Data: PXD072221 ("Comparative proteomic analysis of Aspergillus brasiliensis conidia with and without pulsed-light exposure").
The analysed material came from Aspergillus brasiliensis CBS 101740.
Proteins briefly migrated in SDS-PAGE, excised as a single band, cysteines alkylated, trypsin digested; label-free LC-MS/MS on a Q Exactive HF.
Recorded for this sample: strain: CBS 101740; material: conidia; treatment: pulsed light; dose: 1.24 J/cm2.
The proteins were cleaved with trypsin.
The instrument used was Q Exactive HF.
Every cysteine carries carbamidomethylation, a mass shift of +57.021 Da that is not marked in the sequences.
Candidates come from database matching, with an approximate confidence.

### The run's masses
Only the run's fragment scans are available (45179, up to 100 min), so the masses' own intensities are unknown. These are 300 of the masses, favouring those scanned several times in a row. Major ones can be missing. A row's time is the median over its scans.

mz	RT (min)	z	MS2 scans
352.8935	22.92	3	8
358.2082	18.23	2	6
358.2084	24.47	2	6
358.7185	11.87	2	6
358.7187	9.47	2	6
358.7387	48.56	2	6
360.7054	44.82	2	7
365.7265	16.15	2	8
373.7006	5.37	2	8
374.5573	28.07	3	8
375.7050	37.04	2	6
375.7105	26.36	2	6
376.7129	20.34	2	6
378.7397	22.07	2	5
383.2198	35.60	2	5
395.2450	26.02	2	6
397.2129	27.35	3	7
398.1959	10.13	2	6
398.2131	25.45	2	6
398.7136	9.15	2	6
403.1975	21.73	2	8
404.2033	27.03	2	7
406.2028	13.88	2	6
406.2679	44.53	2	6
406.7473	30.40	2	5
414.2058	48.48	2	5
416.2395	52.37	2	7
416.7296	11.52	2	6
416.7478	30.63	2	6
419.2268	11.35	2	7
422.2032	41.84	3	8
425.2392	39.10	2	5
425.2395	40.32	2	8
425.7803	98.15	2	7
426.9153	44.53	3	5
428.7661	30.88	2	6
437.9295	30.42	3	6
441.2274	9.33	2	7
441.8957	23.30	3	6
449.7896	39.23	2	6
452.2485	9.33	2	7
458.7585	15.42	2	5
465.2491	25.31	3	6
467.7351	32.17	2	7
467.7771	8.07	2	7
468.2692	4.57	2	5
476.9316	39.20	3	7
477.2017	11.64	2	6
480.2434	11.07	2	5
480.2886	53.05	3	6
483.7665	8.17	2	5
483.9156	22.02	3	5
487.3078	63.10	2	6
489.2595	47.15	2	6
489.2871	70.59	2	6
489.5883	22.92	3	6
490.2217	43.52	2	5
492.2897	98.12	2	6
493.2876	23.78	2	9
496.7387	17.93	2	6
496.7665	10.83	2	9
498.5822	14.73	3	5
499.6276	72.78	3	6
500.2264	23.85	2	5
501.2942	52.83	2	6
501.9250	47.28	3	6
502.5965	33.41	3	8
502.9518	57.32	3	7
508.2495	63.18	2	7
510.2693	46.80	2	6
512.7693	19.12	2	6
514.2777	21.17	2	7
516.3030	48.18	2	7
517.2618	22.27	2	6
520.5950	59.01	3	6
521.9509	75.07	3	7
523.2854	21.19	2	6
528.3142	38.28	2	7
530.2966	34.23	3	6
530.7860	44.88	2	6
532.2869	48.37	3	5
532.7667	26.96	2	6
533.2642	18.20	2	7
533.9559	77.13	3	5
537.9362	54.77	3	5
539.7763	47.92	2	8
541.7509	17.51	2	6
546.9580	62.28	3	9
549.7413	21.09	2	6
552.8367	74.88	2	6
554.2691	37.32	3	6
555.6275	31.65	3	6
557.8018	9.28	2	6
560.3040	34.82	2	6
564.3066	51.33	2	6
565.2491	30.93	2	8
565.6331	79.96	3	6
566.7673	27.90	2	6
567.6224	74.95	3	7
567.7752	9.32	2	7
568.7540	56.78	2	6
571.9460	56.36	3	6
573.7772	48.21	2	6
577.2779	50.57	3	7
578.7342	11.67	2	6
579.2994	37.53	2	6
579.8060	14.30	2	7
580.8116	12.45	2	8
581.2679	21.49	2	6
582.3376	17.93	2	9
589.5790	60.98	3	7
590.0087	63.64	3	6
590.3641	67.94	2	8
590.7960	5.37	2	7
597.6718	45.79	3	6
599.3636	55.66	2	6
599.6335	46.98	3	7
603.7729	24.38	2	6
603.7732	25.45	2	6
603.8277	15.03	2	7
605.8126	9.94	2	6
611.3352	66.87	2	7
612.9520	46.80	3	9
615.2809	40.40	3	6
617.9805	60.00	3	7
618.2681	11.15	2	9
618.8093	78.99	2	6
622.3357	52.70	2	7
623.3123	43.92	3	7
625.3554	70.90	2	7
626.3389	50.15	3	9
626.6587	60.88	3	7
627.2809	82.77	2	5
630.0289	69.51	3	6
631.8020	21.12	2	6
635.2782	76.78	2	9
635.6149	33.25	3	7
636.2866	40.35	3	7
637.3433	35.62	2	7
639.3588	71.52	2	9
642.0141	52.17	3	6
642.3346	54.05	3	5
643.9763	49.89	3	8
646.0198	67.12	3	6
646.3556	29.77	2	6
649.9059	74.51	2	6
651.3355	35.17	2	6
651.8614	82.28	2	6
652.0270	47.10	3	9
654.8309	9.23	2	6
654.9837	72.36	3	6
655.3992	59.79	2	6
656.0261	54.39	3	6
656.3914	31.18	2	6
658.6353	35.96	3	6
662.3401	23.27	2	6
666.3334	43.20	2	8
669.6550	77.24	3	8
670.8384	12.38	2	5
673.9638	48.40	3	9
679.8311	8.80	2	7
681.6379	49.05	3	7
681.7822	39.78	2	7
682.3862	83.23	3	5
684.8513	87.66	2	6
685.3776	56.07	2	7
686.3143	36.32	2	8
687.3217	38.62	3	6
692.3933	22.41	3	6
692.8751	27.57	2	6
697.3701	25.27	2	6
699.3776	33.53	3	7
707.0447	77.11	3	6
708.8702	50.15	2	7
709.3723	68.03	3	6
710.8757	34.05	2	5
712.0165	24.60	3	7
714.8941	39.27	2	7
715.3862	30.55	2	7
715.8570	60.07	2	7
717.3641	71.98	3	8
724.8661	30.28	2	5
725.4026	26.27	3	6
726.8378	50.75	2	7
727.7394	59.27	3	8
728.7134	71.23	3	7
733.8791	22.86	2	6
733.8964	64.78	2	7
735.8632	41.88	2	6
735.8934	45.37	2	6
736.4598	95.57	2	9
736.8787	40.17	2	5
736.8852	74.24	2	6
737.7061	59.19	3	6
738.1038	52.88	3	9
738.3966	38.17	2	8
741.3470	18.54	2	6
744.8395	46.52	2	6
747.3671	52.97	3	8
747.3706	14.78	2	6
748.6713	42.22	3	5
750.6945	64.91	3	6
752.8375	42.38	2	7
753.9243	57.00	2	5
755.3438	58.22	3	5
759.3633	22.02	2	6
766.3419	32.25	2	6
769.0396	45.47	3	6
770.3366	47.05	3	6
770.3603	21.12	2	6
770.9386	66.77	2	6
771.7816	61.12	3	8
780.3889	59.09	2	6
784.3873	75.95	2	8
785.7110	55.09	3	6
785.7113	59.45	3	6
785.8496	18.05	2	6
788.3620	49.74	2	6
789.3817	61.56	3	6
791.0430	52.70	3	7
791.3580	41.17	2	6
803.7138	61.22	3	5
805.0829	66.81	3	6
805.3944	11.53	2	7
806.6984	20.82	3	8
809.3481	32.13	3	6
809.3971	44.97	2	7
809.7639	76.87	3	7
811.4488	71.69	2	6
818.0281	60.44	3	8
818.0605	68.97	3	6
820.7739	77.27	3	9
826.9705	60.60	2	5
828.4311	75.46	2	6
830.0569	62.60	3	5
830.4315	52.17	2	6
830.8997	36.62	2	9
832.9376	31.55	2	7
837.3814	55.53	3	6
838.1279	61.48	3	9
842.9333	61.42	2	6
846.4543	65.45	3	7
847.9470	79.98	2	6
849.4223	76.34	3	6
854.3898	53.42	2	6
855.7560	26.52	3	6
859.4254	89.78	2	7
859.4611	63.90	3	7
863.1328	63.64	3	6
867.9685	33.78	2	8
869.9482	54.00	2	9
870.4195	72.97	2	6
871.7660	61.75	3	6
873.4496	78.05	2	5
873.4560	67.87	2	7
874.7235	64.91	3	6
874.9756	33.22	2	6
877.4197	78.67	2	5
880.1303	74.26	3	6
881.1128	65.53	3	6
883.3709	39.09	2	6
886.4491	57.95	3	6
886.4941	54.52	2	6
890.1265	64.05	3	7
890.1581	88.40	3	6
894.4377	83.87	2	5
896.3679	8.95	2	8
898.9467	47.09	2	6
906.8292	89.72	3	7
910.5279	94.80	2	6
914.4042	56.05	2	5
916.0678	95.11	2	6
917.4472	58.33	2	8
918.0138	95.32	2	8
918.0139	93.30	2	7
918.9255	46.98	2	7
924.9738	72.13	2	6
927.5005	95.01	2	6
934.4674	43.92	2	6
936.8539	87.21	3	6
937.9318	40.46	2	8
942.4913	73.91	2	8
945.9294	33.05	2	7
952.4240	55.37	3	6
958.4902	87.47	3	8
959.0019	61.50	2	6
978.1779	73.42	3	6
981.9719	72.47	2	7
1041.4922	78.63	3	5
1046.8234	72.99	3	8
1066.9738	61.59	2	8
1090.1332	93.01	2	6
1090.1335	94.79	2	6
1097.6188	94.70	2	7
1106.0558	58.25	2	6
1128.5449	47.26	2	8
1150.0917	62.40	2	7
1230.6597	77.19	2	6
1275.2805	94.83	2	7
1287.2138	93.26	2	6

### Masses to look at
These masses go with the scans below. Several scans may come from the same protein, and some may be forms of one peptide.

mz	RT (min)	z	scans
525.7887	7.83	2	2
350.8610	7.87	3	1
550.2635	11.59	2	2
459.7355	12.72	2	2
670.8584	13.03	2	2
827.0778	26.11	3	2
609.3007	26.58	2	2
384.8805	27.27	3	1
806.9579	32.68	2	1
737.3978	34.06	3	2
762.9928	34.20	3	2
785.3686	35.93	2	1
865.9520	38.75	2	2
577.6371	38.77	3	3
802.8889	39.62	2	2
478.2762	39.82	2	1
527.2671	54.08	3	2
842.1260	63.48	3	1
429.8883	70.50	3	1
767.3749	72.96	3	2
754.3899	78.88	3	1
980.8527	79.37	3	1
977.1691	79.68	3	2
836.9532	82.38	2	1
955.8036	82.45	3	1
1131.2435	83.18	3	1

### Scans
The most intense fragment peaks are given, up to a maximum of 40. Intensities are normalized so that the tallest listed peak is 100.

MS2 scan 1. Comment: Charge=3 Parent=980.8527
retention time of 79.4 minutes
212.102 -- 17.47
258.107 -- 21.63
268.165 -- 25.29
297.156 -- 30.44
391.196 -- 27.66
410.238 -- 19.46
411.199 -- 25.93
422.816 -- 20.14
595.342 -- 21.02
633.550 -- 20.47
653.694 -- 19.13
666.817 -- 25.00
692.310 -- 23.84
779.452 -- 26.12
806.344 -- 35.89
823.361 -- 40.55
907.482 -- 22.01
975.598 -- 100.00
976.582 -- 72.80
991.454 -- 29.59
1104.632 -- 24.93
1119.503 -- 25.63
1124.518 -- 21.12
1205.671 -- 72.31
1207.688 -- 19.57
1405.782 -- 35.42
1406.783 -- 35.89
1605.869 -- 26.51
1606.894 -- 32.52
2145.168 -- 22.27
Best candidate: QHTNVENPAQNVSISLTEPVALTFSLK with an M+3 precursor (prob. 90%)
From: DNA sliding clamp PCNA (ASPBRDRAFT_473652, A0A1L9UTZ1)
Explained peaks: {"595.34": "y5+", "779.45": "y7+", "975.60": "y9+", "1104.63": "y10+", "1205.67": "y11+", "1405.78": "y13+", "823.36": "b7+", "991.45": "b9+", "1119.50": "b10+", "666.82": "b12++", "692.31": "b6-NH3+", "806.34": "b7-NH3+", "212.10": "internal NP", "268.17": "internal PVA", "297.16": "internal PAQ", "411.20": "internal NPAQ", "1406.78": "y13+ M+1"}

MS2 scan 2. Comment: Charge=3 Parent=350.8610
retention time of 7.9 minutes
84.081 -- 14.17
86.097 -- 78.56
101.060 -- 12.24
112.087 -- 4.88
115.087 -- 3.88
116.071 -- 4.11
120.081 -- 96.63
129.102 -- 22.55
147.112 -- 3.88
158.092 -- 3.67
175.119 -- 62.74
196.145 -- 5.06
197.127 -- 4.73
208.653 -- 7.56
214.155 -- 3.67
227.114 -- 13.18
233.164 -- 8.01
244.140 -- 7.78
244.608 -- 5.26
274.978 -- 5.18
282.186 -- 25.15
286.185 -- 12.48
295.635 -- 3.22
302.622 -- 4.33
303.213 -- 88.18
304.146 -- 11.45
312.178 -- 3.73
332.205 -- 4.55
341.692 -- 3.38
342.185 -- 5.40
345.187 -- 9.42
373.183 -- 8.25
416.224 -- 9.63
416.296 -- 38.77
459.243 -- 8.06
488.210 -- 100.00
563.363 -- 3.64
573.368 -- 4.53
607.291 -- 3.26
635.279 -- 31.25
Best candidate: SREDFIKR (prob. 99%)
From: 60S ribosomal protein L21 (ASPBRDRAFT_37781, A0A1L9UUU2)
Explained peaks: {"175.12": "y1+", "303.21": "y2+", "416.30": "y3+", "208.65": "y3++", "563.36": "y4+", "282.19": "y4++", "244.14": "b2+", "373.18": "b3+", "488.21": "b4+", "244.61": "b4++", "635.28": "b5+", "158.09": "y1-NH3+", "286.19": "y2-NH3+", "227.11": "b2-NH3+", "345.19": "precursor-NH3+++", "84.08": "K-NH3 immonium", "86.10": "L/I immonium", "112.09": "R-NH3 immonium", "120.08": "F immonium"}

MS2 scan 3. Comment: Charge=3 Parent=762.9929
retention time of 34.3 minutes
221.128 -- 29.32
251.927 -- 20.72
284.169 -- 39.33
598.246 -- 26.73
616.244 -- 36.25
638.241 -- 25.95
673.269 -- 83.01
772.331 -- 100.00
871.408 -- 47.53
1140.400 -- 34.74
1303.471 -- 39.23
Best candidate: FTECDEKDDYLVVGGCDHK (prob. 90%)
From: Rieske domain-containing protein (ASPBRDRAFT_43625, A0A1L9UKJ0)
Explained peaks: {"284.17": "y2+", "616.24": "y5+", "673.27": "y6+", "772.33": "y7+", "871.41": "y8+", "1140.40": "b9+", "1303.47": "b10+", "598.25": "y5-H2O+", "221.13": "a2+"}

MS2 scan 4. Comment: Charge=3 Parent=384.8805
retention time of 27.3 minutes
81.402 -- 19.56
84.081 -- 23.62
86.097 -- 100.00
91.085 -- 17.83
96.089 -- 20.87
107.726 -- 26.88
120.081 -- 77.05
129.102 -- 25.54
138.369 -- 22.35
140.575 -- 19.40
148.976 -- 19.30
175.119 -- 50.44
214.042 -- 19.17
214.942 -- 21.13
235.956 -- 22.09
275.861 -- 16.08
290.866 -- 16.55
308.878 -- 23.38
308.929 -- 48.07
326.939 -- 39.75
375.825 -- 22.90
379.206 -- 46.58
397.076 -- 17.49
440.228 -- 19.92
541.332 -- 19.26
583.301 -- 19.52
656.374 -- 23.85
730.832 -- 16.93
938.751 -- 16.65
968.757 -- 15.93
Best candidate: KRGDLGFFGR (prob. 70%)
From: Peptidyl-prolyl cis-trans isomerase (ASPBRDRAFT_210760, A0A1L9U6U6), if the peptide is right
Explained peaks: {"175.12": "y1+", "379.21": "y3+", "583.30": "y5+", "440.23": "b4-NH3+", "84.08": "K-NH3 immonium", "86.10": "L/I immonium", "120.08": "F immonium"}

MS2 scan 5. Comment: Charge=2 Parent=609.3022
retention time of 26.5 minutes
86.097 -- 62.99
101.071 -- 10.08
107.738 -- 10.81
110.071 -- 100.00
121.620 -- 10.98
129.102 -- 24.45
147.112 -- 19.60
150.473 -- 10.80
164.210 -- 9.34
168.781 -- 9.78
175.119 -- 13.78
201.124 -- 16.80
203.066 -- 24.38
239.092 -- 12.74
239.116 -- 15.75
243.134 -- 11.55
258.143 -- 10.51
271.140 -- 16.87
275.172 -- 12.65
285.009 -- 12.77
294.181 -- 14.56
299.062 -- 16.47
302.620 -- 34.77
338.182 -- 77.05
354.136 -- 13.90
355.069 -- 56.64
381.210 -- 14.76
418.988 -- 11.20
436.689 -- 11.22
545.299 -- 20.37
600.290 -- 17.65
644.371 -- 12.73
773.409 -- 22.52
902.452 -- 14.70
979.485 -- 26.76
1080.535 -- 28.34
Best candidate: SDLEEVGNVQK (prob. 98%)
From: L-tryptophan decarboxylase PsiD-like domain-containing protein (ASPBRDRAFT_163377, A0A1L9U4D8)
Explained peaks: {"147.11": "y1+", "275.17": "y2+", "545.30": "y5+", "644.37": "y6+", "773.41": "y7+", "902.45": "y8+", "203.07": "b2+", "129.10": "y1-H2O+", "258.14": "y2-NH3+", "600.29": "precursor-H2O++", "271.14": "internal VGN", "86.10": "L/I immonium", "101.07": "Q immonium"}

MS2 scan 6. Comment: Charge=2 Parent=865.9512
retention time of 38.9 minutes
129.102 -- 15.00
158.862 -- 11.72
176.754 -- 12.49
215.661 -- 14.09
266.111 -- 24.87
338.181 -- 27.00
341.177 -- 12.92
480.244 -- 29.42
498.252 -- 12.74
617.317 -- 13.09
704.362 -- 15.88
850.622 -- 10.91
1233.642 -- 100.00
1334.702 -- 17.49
Best candidate: EGPLTPVAVYKDEQGK (prob. 60%)
From: Rieske domain-containing protein (ASPBRDRAFT_43625, A0A1L9UKJ0), if the peptide is right
Explained peaks: {"704.36": "y6+", "1233.64": "y11+", "617.32": "y11++", "1334.70": "y12+", "498.25": "b5+", "129.10": "y1-H2O+", "266.11": "b3-H2O+", "480.24": "b5-H2O+"}

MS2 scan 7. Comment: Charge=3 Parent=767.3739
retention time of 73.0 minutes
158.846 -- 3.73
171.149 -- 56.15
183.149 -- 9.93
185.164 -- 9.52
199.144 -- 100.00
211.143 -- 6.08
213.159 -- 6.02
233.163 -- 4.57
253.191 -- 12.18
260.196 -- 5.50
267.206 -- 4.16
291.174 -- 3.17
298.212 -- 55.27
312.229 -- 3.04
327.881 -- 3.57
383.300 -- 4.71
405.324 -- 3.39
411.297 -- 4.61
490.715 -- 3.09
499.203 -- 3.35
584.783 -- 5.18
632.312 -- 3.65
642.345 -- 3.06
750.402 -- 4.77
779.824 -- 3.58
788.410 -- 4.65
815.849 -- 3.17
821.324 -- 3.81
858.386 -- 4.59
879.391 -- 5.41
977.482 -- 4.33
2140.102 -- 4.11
Best candidate: no reliable match

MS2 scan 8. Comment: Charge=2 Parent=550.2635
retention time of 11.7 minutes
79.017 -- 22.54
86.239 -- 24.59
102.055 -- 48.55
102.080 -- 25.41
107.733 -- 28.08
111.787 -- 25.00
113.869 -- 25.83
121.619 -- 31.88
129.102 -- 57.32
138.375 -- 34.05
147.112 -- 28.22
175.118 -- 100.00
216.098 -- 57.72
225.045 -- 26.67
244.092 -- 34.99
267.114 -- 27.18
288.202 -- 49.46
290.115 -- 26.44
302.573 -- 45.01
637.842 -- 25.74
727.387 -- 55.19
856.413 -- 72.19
Best candidate: none found

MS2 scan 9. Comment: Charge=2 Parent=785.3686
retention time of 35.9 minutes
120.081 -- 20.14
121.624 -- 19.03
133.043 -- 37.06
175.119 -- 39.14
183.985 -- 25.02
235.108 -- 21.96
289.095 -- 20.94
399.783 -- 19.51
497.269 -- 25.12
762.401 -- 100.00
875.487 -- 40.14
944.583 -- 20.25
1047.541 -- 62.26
Best candidate: FSCQGDIGSGSVTVR (prob. 90%)
From: DNA sliding clamp PCNA (ASPBRDRAFT_473652, A0A1L9UTZ1)
Explained peaks: {"175.12": "y1+", "762.40": "y8+", "875.49": "y9+", "1047.54": "y11+", "235.11": "b2+", "289.10": "internal CQ", "120.08": "F immonium", "133.04": "C(cam) immonium"}

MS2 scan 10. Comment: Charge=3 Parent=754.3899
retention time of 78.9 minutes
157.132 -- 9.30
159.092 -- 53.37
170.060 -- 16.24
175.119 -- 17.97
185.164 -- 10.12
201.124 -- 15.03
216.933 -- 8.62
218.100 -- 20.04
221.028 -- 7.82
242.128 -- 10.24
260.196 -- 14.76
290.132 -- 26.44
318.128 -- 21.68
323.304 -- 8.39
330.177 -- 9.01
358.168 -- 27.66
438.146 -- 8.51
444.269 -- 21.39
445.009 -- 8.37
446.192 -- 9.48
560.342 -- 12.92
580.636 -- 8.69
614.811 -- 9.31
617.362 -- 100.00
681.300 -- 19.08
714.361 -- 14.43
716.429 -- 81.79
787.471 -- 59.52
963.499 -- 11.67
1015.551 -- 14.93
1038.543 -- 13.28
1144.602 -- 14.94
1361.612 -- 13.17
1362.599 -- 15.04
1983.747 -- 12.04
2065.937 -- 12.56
Best candidate: WMQSDIKDIEDLAVGSGGVIK (prob. 90%)
From: Rieske domain-containing protein (ASPBRDRAFT_43625, A0A1L9UKJ0)
Explained peaks: {"260.20": "y2+", "560.34": "y6+", "617.36": "y7+", "716.43": "y8+", "787.47": "y9+", "1144.60": "y12+", "318.13": "b2+", "446.19": "b3+", "1361.61": "b11+", "681.30": "b11++", "963.50": "y19-H2O++", "290.13": "a2+", "159.09": "W immonium"}

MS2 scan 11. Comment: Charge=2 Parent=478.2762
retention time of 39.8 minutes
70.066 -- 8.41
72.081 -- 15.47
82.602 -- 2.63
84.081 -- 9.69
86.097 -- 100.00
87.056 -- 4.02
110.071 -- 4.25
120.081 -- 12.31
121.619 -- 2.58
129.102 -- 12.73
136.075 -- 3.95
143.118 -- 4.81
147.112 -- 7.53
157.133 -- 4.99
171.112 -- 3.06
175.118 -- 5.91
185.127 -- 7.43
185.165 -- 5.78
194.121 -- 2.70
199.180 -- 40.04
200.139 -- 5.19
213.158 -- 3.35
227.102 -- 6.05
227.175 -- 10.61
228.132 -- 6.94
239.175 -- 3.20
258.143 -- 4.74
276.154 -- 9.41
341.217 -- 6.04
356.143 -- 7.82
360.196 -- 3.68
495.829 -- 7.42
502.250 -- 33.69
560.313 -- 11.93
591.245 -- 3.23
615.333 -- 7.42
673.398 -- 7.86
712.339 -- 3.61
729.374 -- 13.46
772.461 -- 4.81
Best candidate: LLNLPEEK (prob. 99%)
From: acetyl-CoA C-acetyltransferase (ASPBRDRAFT_54834, A0A1L9UIZ2)
Explained peaks: {"147.11": "y1+", "276.15": "y2+", "502.25": "y4+", "615.33": "y5+", "729.37": "y6+", "227.18": "b2+", "341.22": "b3+", "129.10": "y1-H2O+", "258.14": "y2-H2O+", "712.34": "y6-NH3+", "199.18": "a2+", "200.14": "internal LN-CO", "227.10": "internal PE", "228.13": "internal LN", "356.14": "internal PEE", "70.07": "P immonium", "84.08": "K-NH3 immonium", "86.10": "L/I immonium", "87.06": "N immonium"}

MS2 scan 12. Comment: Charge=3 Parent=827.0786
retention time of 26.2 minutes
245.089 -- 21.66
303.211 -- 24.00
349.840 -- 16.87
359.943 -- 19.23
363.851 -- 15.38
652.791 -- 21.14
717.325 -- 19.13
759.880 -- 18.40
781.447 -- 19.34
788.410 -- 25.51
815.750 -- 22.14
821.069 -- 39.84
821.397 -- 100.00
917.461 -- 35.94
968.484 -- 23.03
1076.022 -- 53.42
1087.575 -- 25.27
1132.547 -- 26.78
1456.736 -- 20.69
Best candidate: QSISEAHRDPEAAGIEEAVGEKR (prob. 60%)
From: AMP-activated protein kinase glycogen-binding domain-containing protein (ASPBRDRAFT_583032, A0A1L9UJW4), if the peptide is right
Explained peaks: {"303.21": "y2+", "788.41": "y7+", "917.46": "y8+", "1087.58": "y10+", "1076.02": "y20++", "1132.55": "y21++", "652.79": "b12-NH3++", "821.07": "precursor-H2O+++", "821.40": "precursor-NH3+++"}

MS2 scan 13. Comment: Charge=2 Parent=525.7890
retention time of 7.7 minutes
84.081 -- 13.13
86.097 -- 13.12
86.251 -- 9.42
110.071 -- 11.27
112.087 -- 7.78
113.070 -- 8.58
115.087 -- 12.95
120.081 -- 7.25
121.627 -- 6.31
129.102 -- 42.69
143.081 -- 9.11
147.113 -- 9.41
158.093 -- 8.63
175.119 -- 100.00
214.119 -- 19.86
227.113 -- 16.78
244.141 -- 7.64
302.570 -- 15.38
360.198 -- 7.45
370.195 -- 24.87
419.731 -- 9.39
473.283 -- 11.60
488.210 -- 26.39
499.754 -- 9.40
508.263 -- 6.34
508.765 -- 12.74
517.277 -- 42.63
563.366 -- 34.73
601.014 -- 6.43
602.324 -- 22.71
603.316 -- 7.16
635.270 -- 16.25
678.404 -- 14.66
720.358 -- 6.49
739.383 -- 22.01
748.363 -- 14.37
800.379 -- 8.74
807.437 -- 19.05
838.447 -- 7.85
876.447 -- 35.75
Same neutral mass as scan 2, in a different charge state and at about the same time. Shared peaks include that scan's b2+, b4+, b5+, y1+ and y4+.
Best candidate: SREDFIKR (prob. 99%)
From: 60S ribosomal protein L21 (ASPBRDRAFT_37781, A0A1L9UUU2)
Explained peaks: {"175.12": "y1+", "563.37": "y4+", "807.44": "y6+", "244.14": "b2+", "488.21": "b4+", "635.27": "b5+", "748.36": "b6+", "876.45": "b7+", "158.09": "y1-NH3+", "227.11": "b2-NH3+", "517.28": "precursor-NH3++", "84.08": "K-NH3 immonium", "86.10": "L/I immonium", "112.09": "R-NH3 immonium", "120.08": "F immonium"}
Probable second peptide in the scan: AAAVHENALR/2 at m/z 526.29, with b2+ 143.08, b3+ 214.12, y4+ 473.28, y5+ 602.32, y6+ 739.38, y7+ 838.45

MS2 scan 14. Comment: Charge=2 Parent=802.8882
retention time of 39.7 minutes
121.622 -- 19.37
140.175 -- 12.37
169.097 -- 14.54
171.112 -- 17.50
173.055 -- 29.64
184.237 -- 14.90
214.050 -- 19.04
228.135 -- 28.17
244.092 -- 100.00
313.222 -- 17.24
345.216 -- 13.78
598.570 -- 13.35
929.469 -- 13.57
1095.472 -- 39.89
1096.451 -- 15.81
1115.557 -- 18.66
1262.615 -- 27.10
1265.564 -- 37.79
Best candidate: DGAVFADQATFHPTK (prob. 90%)
From: Rieske domain-containing protein (ASPBRDRAFT_43625, A0A1L9UKJ0)
Explained peaks: {"345.22": "y3+", "929.47": "y8+", "1115.56": "y10+", "1262.62": "y11+", "173.06": "b2+", "244.09": "b3+", "171.11": "internal AV", "228.14": "internal GAV"}

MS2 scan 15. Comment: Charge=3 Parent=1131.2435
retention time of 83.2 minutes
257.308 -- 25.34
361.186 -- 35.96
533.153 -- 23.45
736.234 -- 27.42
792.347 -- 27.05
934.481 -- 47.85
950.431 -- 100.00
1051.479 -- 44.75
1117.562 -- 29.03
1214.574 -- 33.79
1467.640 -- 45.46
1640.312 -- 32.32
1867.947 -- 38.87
Best candidate: AFAAVLEFLEQDSTPGVVVSTSDHETGGLSVAR with an M+2 precursor (prob. 60%)
From: Alkaline phosphatase (ASPBRDRAFT_195460, A0A1L9UM83), if the peptide is right
Explained peaks: {"1867.95": "y19+", "934.48": "y19++", "1214.57": "y24++", "361.19": "b4+"}

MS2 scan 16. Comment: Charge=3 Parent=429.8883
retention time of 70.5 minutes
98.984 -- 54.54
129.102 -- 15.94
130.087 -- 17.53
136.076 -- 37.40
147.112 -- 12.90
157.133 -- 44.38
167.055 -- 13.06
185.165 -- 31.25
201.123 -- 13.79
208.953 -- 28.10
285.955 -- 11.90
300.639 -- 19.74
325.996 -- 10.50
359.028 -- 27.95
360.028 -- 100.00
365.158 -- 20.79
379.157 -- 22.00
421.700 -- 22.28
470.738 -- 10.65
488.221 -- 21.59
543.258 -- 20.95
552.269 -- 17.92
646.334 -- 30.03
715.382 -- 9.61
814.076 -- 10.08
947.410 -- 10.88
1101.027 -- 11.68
Best candidate: unidentified

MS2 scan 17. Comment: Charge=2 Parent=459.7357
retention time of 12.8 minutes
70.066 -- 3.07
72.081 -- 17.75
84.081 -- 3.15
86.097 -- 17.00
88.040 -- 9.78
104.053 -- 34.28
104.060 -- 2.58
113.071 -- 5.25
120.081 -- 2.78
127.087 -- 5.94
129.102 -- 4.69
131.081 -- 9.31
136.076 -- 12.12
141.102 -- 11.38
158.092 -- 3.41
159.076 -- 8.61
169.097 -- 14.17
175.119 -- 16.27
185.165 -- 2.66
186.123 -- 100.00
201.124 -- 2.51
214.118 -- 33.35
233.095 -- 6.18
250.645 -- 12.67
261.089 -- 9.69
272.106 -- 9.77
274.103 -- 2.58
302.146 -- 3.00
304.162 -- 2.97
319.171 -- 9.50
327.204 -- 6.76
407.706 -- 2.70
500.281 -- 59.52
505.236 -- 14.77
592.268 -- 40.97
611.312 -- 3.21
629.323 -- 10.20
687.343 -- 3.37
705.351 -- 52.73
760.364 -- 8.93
Best candidate: NVLSGESGR (prob. 99%)
From: Rieske domain-containing protein (ASPBRDRAFT_43625, A0A1L9UKJ0)
Explained peaks: {"175.12": "y1+", "319.17": "y3+", "505.24": "y5+", "592.27": "y6+", "705.35": "y7+", "214.12": "b2+", "327.20": "b3+", "158.09": "y1-NH3+", "302.15": "y3-NH3+", "186.12": "a2+", "201.12": "internal LS", "274.10": "internal SGE", "72.08": "V immonium", "86.10": "L/I immonium"}

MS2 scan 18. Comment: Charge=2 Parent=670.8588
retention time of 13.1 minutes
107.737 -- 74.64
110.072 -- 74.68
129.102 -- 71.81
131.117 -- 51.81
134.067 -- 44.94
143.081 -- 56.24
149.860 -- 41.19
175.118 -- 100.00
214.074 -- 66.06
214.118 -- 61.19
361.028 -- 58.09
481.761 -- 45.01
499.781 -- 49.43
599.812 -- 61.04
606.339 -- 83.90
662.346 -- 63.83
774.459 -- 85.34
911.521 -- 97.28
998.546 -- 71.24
Best candidate: AAAESHTWALKR (prob. 99%)
From: Rieske domain-containing protein (ASPBRDRAFT_43625, A0A1L9UKJ0)
Explained peaks: {"175.12": "y1+", "774.46": "y6+", "911.52": "y7+", "998.55": "y8+", "499.78": "y8++", "599.81": "y10++", "143.08": "b2+", "214.12": "b3+", "662.35": "precursor-NH3++", "110.07": "H immonium"}

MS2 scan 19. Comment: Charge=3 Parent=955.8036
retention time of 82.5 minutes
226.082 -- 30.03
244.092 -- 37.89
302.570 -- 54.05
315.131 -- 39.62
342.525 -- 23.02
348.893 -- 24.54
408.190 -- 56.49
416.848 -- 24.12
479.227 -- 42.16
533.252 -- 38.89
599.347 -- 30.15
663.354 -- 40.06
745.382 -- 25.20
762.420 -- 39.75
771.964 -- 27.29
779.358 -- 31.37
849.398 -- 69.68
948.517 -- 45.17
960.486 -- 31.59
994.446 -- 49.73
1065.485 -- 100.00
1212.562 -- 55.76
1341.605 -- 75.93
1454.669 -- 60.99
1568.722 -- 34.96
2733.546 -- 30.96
Best candidate: HAGVAQDSIDAFEINEAFSVVALANM[Oxidation]K with an M+2 precursor (prob. 90%)
From: acetyl-CoA C-acetyltransferase (ASPBRDRAFT_54834, A0A1L9UIZ2)
Explained peaks: {"408.19": "y3+", "479.23": "y4+", "663.35": "y6+", "762.42": "y7+", "948.52": "y9+", "994.45": "b10+", "1065.49": "b11+", "533.25": "b11++", "1212.56": "b12+", "1341.61": "b13+", "1454.67": "b14+", "1568.72": "b15+", "849.40": "b16++", "599.35": "y6-CH4SO+", "745.38": "y7-NH3+", "244.09": "internal QD", "315.13": "internal AQD"}

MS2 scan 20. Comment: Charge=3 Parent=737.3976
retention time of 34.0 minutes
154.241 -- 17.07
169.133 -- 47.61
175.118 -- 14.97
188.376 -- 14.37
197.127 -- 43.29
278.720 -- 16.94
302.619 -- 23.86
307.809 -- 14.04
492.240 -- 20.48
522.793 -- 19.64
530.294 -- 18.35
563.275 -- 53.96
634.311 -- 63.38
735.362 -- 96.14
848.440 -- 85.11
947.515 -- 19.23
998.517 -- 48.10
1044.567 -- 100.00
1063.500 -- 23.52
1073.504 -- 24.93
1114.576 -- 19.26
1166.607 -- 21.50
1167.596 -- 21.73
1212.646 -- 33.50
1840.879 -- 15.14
Best candidate: KVPVSNQSGTPAPVITAATSER (prob. 90%)
From: AMP-activated protein kinase glycogen-binding domain-containing protein (ASPBRDRAFT_583032, A0A1L9UJW4)
Explained peaks: {"175.12": "y1+", "492.24": "y4+", "563.28": "y5+", "634.31": "y6+", "735.36": "y7+", "848.44": "y8+", "947.52": "y9+", "1044.57": "y10+", "522.79": "y10++", "1212.65": "y12+", "998.52": "b10+", "1166.61": "b12+", "169.13": "internal VP-CO", "197.13": "internal VP"}

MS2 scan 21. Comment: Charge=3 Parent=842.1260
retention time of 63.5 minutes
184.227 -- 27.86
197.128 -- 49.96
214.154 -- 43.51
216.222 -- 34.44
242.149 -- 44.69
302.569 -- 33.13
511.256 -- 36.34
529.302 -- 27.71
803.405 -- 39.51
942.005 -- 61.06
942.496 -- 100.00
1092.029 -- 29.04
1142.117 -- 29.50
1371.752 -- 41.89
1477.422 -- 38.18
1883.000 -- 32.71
Best candidate: QLTQGLPADEVLVLDKHFVGTSR with an M+1 precursor (prob. 60%)
From: Alkaline phosphatase (ASPBRDRAFT_195460, A0A1L9UM83), if the peptide is right
Explained peaks: {"803.41": "y7+", "1371.75": "y12+", "1883.00": "y17+", "942.01": "y17++", "242.15": "b2+", "511.26": "b5-NH3+", "214.15": "a2+"}

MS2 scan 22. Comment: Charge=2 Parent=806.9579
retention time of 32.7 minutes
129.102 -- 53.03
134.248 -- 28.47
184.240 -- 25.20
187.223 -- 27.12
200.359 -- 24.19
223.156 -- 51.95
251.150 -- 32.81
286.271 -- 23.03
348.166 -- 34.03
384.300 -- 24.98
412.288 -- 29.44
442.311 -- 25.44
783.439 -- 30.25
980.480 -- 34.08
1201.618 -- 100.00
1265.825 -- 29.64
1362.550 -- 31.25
Best candidate: KLGLPASYHEGLTVK (prob. 60%)
From: Rieske domain-containing protein (ASPBRDRAFT_43625, A0A1L9UKJ0), if the peptide is right
Explained peaks: {"783.44": "y7+", "1201.62": "y11+", "412.29": "b4+", "129.10": "y1-H2O+", "442.31": "y4-H2O+", "384.30": "a4+"}

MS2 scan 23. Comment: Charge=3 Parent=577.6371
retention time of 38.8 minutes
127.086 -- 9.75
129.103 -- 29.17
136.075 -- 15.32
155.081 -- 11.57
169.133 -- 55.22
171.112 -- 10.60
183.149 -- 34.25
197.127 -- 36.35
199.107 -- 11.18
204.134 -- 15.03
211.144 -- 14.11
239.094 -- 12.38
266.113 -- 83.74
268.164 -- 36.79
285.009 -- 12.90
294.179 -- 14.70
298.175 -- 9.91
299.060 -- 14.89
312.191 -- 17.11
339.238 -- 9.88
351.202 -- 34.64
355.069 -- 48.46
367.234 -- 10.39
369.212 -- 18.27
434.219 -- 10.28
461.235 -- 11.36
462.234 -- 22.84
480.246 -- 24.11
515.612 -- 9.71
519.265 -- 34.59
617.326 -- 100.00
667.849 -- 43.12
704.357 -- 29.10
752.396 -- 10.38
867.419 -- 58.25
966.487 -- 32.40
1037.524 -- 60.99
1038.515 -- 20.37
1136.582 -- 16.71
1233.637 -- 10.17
Best candidate: EGPLTPVAVYKDEQGK (prob. 99%)
From: Rieske domain-containing protein (ASPBRDRAFT_43625, A0A1L9UKJ0)
Explained peaks: {"204.13": "y2+", "461.24": "y4+", "704.36": "y6+", "867.42": "y7+", "966.49": "y8+", "1037.52": "y9+", "519.27": "y9++", "1136.58": "y10+", "1233.64": "y11+", "617.33": "y11++", "667.85": "y12++", "515.61": "y14+++", "129.10": "y1-H2O+", "266.11": "b3-H2O+", "480.25": "b5-H2O+", "127.09": "internal GP-CO", "155.08": "internal GP", "169.13": "internal PV-CO", "171.11": "internal VA", "183.15": "internal PL-CO", "197.13": "internal PV", "199.11": "internal TP", "211.14": "internal PL", "268.16": "internal GPL", "294.18": "internal PLT-H2O", "298.18": "internal TPV", "312.19": "internal PLT", "367.23": "internal PVAV", "369.21": "internal GPLT", "136.08": "Y immonium"}

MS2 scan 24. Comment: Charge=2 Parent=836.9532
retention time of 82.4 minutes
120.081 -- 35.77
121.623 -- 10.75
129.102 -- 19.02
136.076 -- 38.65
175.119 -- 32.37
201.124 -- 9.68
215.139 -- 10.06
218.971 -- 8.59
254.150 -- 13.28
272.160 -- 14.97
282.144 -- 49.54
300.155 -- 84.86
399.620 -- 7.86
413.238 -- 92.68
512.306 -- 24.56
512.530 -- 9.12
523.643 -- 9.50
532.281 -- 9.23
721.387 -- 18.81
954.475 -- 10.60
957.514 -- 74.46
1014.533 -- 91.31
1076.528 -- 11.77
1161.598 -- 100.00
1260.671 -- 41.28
Best candidate: [Acetyl]-ASVIVFGPTGAVGSAAAR (prob. 90%)
From: NmrA-like domain-containing protein (ASPBRDRAFT_59801, A0A1L9U402)
Explained peaks: {"175.12": "y1+", "532.28": "y6+", "957.51": "y11+", "1014.53": "y12+", "1161.60": "y13+", "1260.67": "y14+", "300.16": "b3+", "413.24": "b4+", "512.31": "b5+", "282.14": "b3-H2O+", "272.16": "a3+", "120.08": "F immonium"}

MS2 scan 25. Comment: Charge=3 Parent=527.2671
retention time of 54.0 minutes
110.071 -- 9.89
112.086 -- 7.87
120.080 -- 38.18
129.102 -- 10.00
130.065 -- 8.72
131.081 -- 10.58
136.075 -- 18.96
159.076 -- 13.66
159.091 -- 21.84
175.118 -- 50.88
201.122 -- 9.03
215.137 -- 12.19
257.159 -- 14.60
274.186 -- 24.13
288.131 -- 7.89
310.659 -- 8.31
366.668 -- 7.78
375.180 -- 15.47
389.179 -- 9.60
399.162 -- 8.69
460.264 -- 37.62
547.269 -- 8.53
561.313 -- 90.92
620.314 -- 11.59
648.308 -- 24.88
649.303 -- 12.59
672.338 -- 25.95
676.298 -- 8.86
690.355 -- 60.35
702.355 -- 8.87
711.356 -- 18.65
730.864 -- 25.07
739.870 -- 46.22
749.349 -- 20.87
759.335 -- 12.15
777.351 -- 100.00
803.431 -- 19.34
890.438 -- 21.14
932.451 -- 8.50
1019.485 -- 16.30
Best candidate: TGGRFEELETWVR (prob. 99%)
From: Rieske domain-containing protein (ASPBRDRAFT_43625, A0A1L9UKJ0)
Explained peaks: {"175.12": "y1+", "274.19": "y2+", "460.26": "y3+", "561.31": "y4+", "690.36": "y5+", "803.43": "y6+", "711.36": "y11++", "739.87": "y12++", "159.08": "b2+", "648.31": "b6+", "777.35": "b7+", "389.18": "b7++", "890.44": "b8+", "1019.49": "b9+", "257.16": "y2-NH3+", "672.34": "y5-H2O+", "702.36": "y11-H2O++", "730.86": "y12-H2O++", "759.34": "b7-H2O+", "131.08": "a2+", "620.31": "a6+", "288.13": "internal TW", "112.09": "R-NH3 immonium", "120.08": "F immonium", "159.09": "W immonium"}

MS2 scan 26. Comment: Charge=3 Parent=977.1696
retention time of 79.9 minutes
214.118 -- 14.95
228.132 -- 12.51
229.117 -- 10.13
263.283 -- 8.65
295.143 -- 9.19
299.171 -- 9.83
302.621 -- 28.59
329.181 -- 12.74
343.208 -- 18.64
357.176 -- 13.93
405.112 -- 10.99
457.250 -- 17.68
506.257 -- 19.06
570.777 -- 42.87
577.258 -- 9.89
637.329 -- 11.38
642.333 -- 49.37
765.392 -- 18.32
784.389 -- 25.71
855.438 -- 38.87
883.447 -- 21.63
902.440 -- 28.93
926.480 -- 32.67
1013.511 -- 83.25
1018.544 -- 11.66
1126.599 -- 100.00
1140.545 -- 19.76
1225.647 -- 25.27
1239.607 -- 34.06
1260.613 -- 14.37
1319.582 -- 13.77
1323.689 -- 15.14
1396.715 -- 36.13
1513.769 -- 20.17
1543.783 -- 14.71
Best candidate: ADGIKPSDVQEVFFGNVLSANVGQNPAR (prob. 99%)
From: acetyl-CoA C-acetyltransferase (ASPBRDRAFT_54834, A0A1L9UIZ2)
Explained peaks: {"343.21": "y3+", "457.25": "y4+", "642.33": "y6+", "855.44": "y8+", "926.48": "y9+", "1013.51": "y10+", "1126.60": "y11+", "1225.65": "y12+", "1396.72": "y14+", "1543.78": "y15+", "357.18": "b4+", "784.39": "b8+", "883.45": "b9+", "506.26": "b10++", "1140.55": "b11+", "570.78": "b11++", "1239.61": "b12+", "902.44": "b17++", "329.18": "a4+", "214.12": "internal NV", "228.13": "internal VQ", "229.12": "internal EV", "295.14": "internal FF"}

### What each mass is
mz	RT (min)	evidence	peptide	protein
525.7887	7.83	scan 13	SREDFIKR	60S ribosomal protein L21 (A0A1L9UUU2)
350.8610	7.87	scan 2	SREDFIKR	60S ribosomal protein L21 (A0A1L9UUU2)
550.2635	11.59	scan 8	no label	-
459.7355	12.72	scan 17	NVLSGESGR	Rieske domain-containing protein (A0A1L9UKJ0)
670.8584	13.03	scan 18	AAAESHTWALKR	Rieske domain-containing protein (A0A1L9UKJ0)
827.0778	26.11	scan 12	QSISEAHRDPEAAGIEEAVGEKR (uncertain)	AMP-activated protein kinase glycogen-binding domain-containing protein (A0A1L9UJW4), if the peptide is right
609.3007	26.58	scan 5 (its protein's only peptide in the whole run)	SDLEEVGNVQK	L-tryptophan decarboxylase PsiD-like domain-containing protein (A0A1L9U4D8) (rests on one peptide)
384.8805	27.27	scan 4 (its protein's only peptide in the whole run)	KRGDLGFFGR (uncertain)	Peptidyl-prolyl cis-trans isomerase (A0A1L9U6U6), if the peptide is right (rests on one peptide)
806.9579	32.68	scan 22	KLGLPASYHEGLTVK (uncertain)	Rieske domain-containing protein (A0A1L9UKJ0), if the peptide is right
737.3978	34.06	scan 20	KVPVSNQSGTPAPVITAATSER	AMP-activated protein kinase glycogen-binding domain-containing protein (A0A1L9UJW4)
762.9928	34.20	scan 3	FTECDEKDDYLVVGGCDHK	Rieske domain-containing protein (A0A1L9UKJ0)
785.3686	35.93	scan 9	FSCQGDIGSGSVTVR	DNA sliding clamp PCNA (A0A1L9UTZ1)
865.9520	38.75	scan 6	EGPLTPVAVYKDEQGK (uncertain)	Rieske domain-containing protein (A0A1L9UKJ0), if the peptide is right
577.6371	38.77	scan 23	EGPLTPVAVYKDEQGK	Rieske domain-containing protein (A0A1L9UKJ0)
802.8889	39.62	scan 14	DGAVFADQATFHPTK	Rieske domain-containing protein (A0A1L9UKJ0)
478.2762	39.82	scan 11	LLNLPEEK	acetyl-CoA C-acetyltransferase (A0A1L9UIZ2)
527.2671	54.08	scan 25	TGGRFEELETWVR	Rieske domain-containing protein (A0A1L9UKJ0)
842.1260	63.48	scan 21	QLTQGLPADEVLVLDKHFVGTSR with an M+1 precursor (uncertain)	Alkaline phosphatase (A0A1L9UM83), if the peptide is right
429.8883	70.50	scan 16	no label	-
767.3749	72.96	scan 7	no label	-
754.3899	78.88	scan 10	WMQSDIKDIEDLAVGSGGVIK	Rieske domain-containing protein (A0A1L9UKJ0)
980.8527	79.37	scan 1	QHTNVENPAQNVSISLTEPVALTFSLK with an M+3 precursor	DNA sliding clamp PCNA (A0A1L9UTZ1)
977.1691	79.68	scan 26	ADGIKPSDVQEVFFGNVLSANVGQNPAR	acetyl-CoA C-acetyltransferase (A0A1L9UIZ2)
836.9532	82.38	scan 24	[Acetyl]-ASVIVFGPTGAVGSAAAR	NmrA-like domain-containing protein (A0A1L9U402)
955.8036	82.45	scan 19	HAGVAQDSIDAFEINEAFSVVALANM[Oxidation]K with an M+2 precursor	acetyl-CoA C-acetyltransferase (A0A1L9UIZ2)
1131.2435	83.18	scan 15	AFAAVLEFLEQDSTPGVVVSTSDHETGGLSVAR with an M+2 precursor (uncertain)	Alkaline phosphatase (A0A1L9UM83), if the peptide is right

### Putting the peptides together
- Scans 1 and 9: 2 peptides of DNA sliding clamp PCNA (ASPBRDRAFT_473652, A0A1L9UTZ1). These scans cover residues 169-210 of its 258 residues.
- Scans 3, 10, 14, 17, 18, 23 and 25: 7 peptides of Rieske domain-containing protein (ASPBRDRAFT_43625, A0A1L9UKJ0). These scans cover residues 71-79, 106-117, 189-203, 301-319, 325-337 and 438-474 of its 539 residues. Scans 6 and 22 may belong here too.
- Scans 11, 19 and 26: 3 peptides of acetyl-CoA C-acetyltransferase (ASPBRDRAFT_54834, A0A1L9UIZ2). These scans cover residues 44-71 and 308-342 of its 399 residues.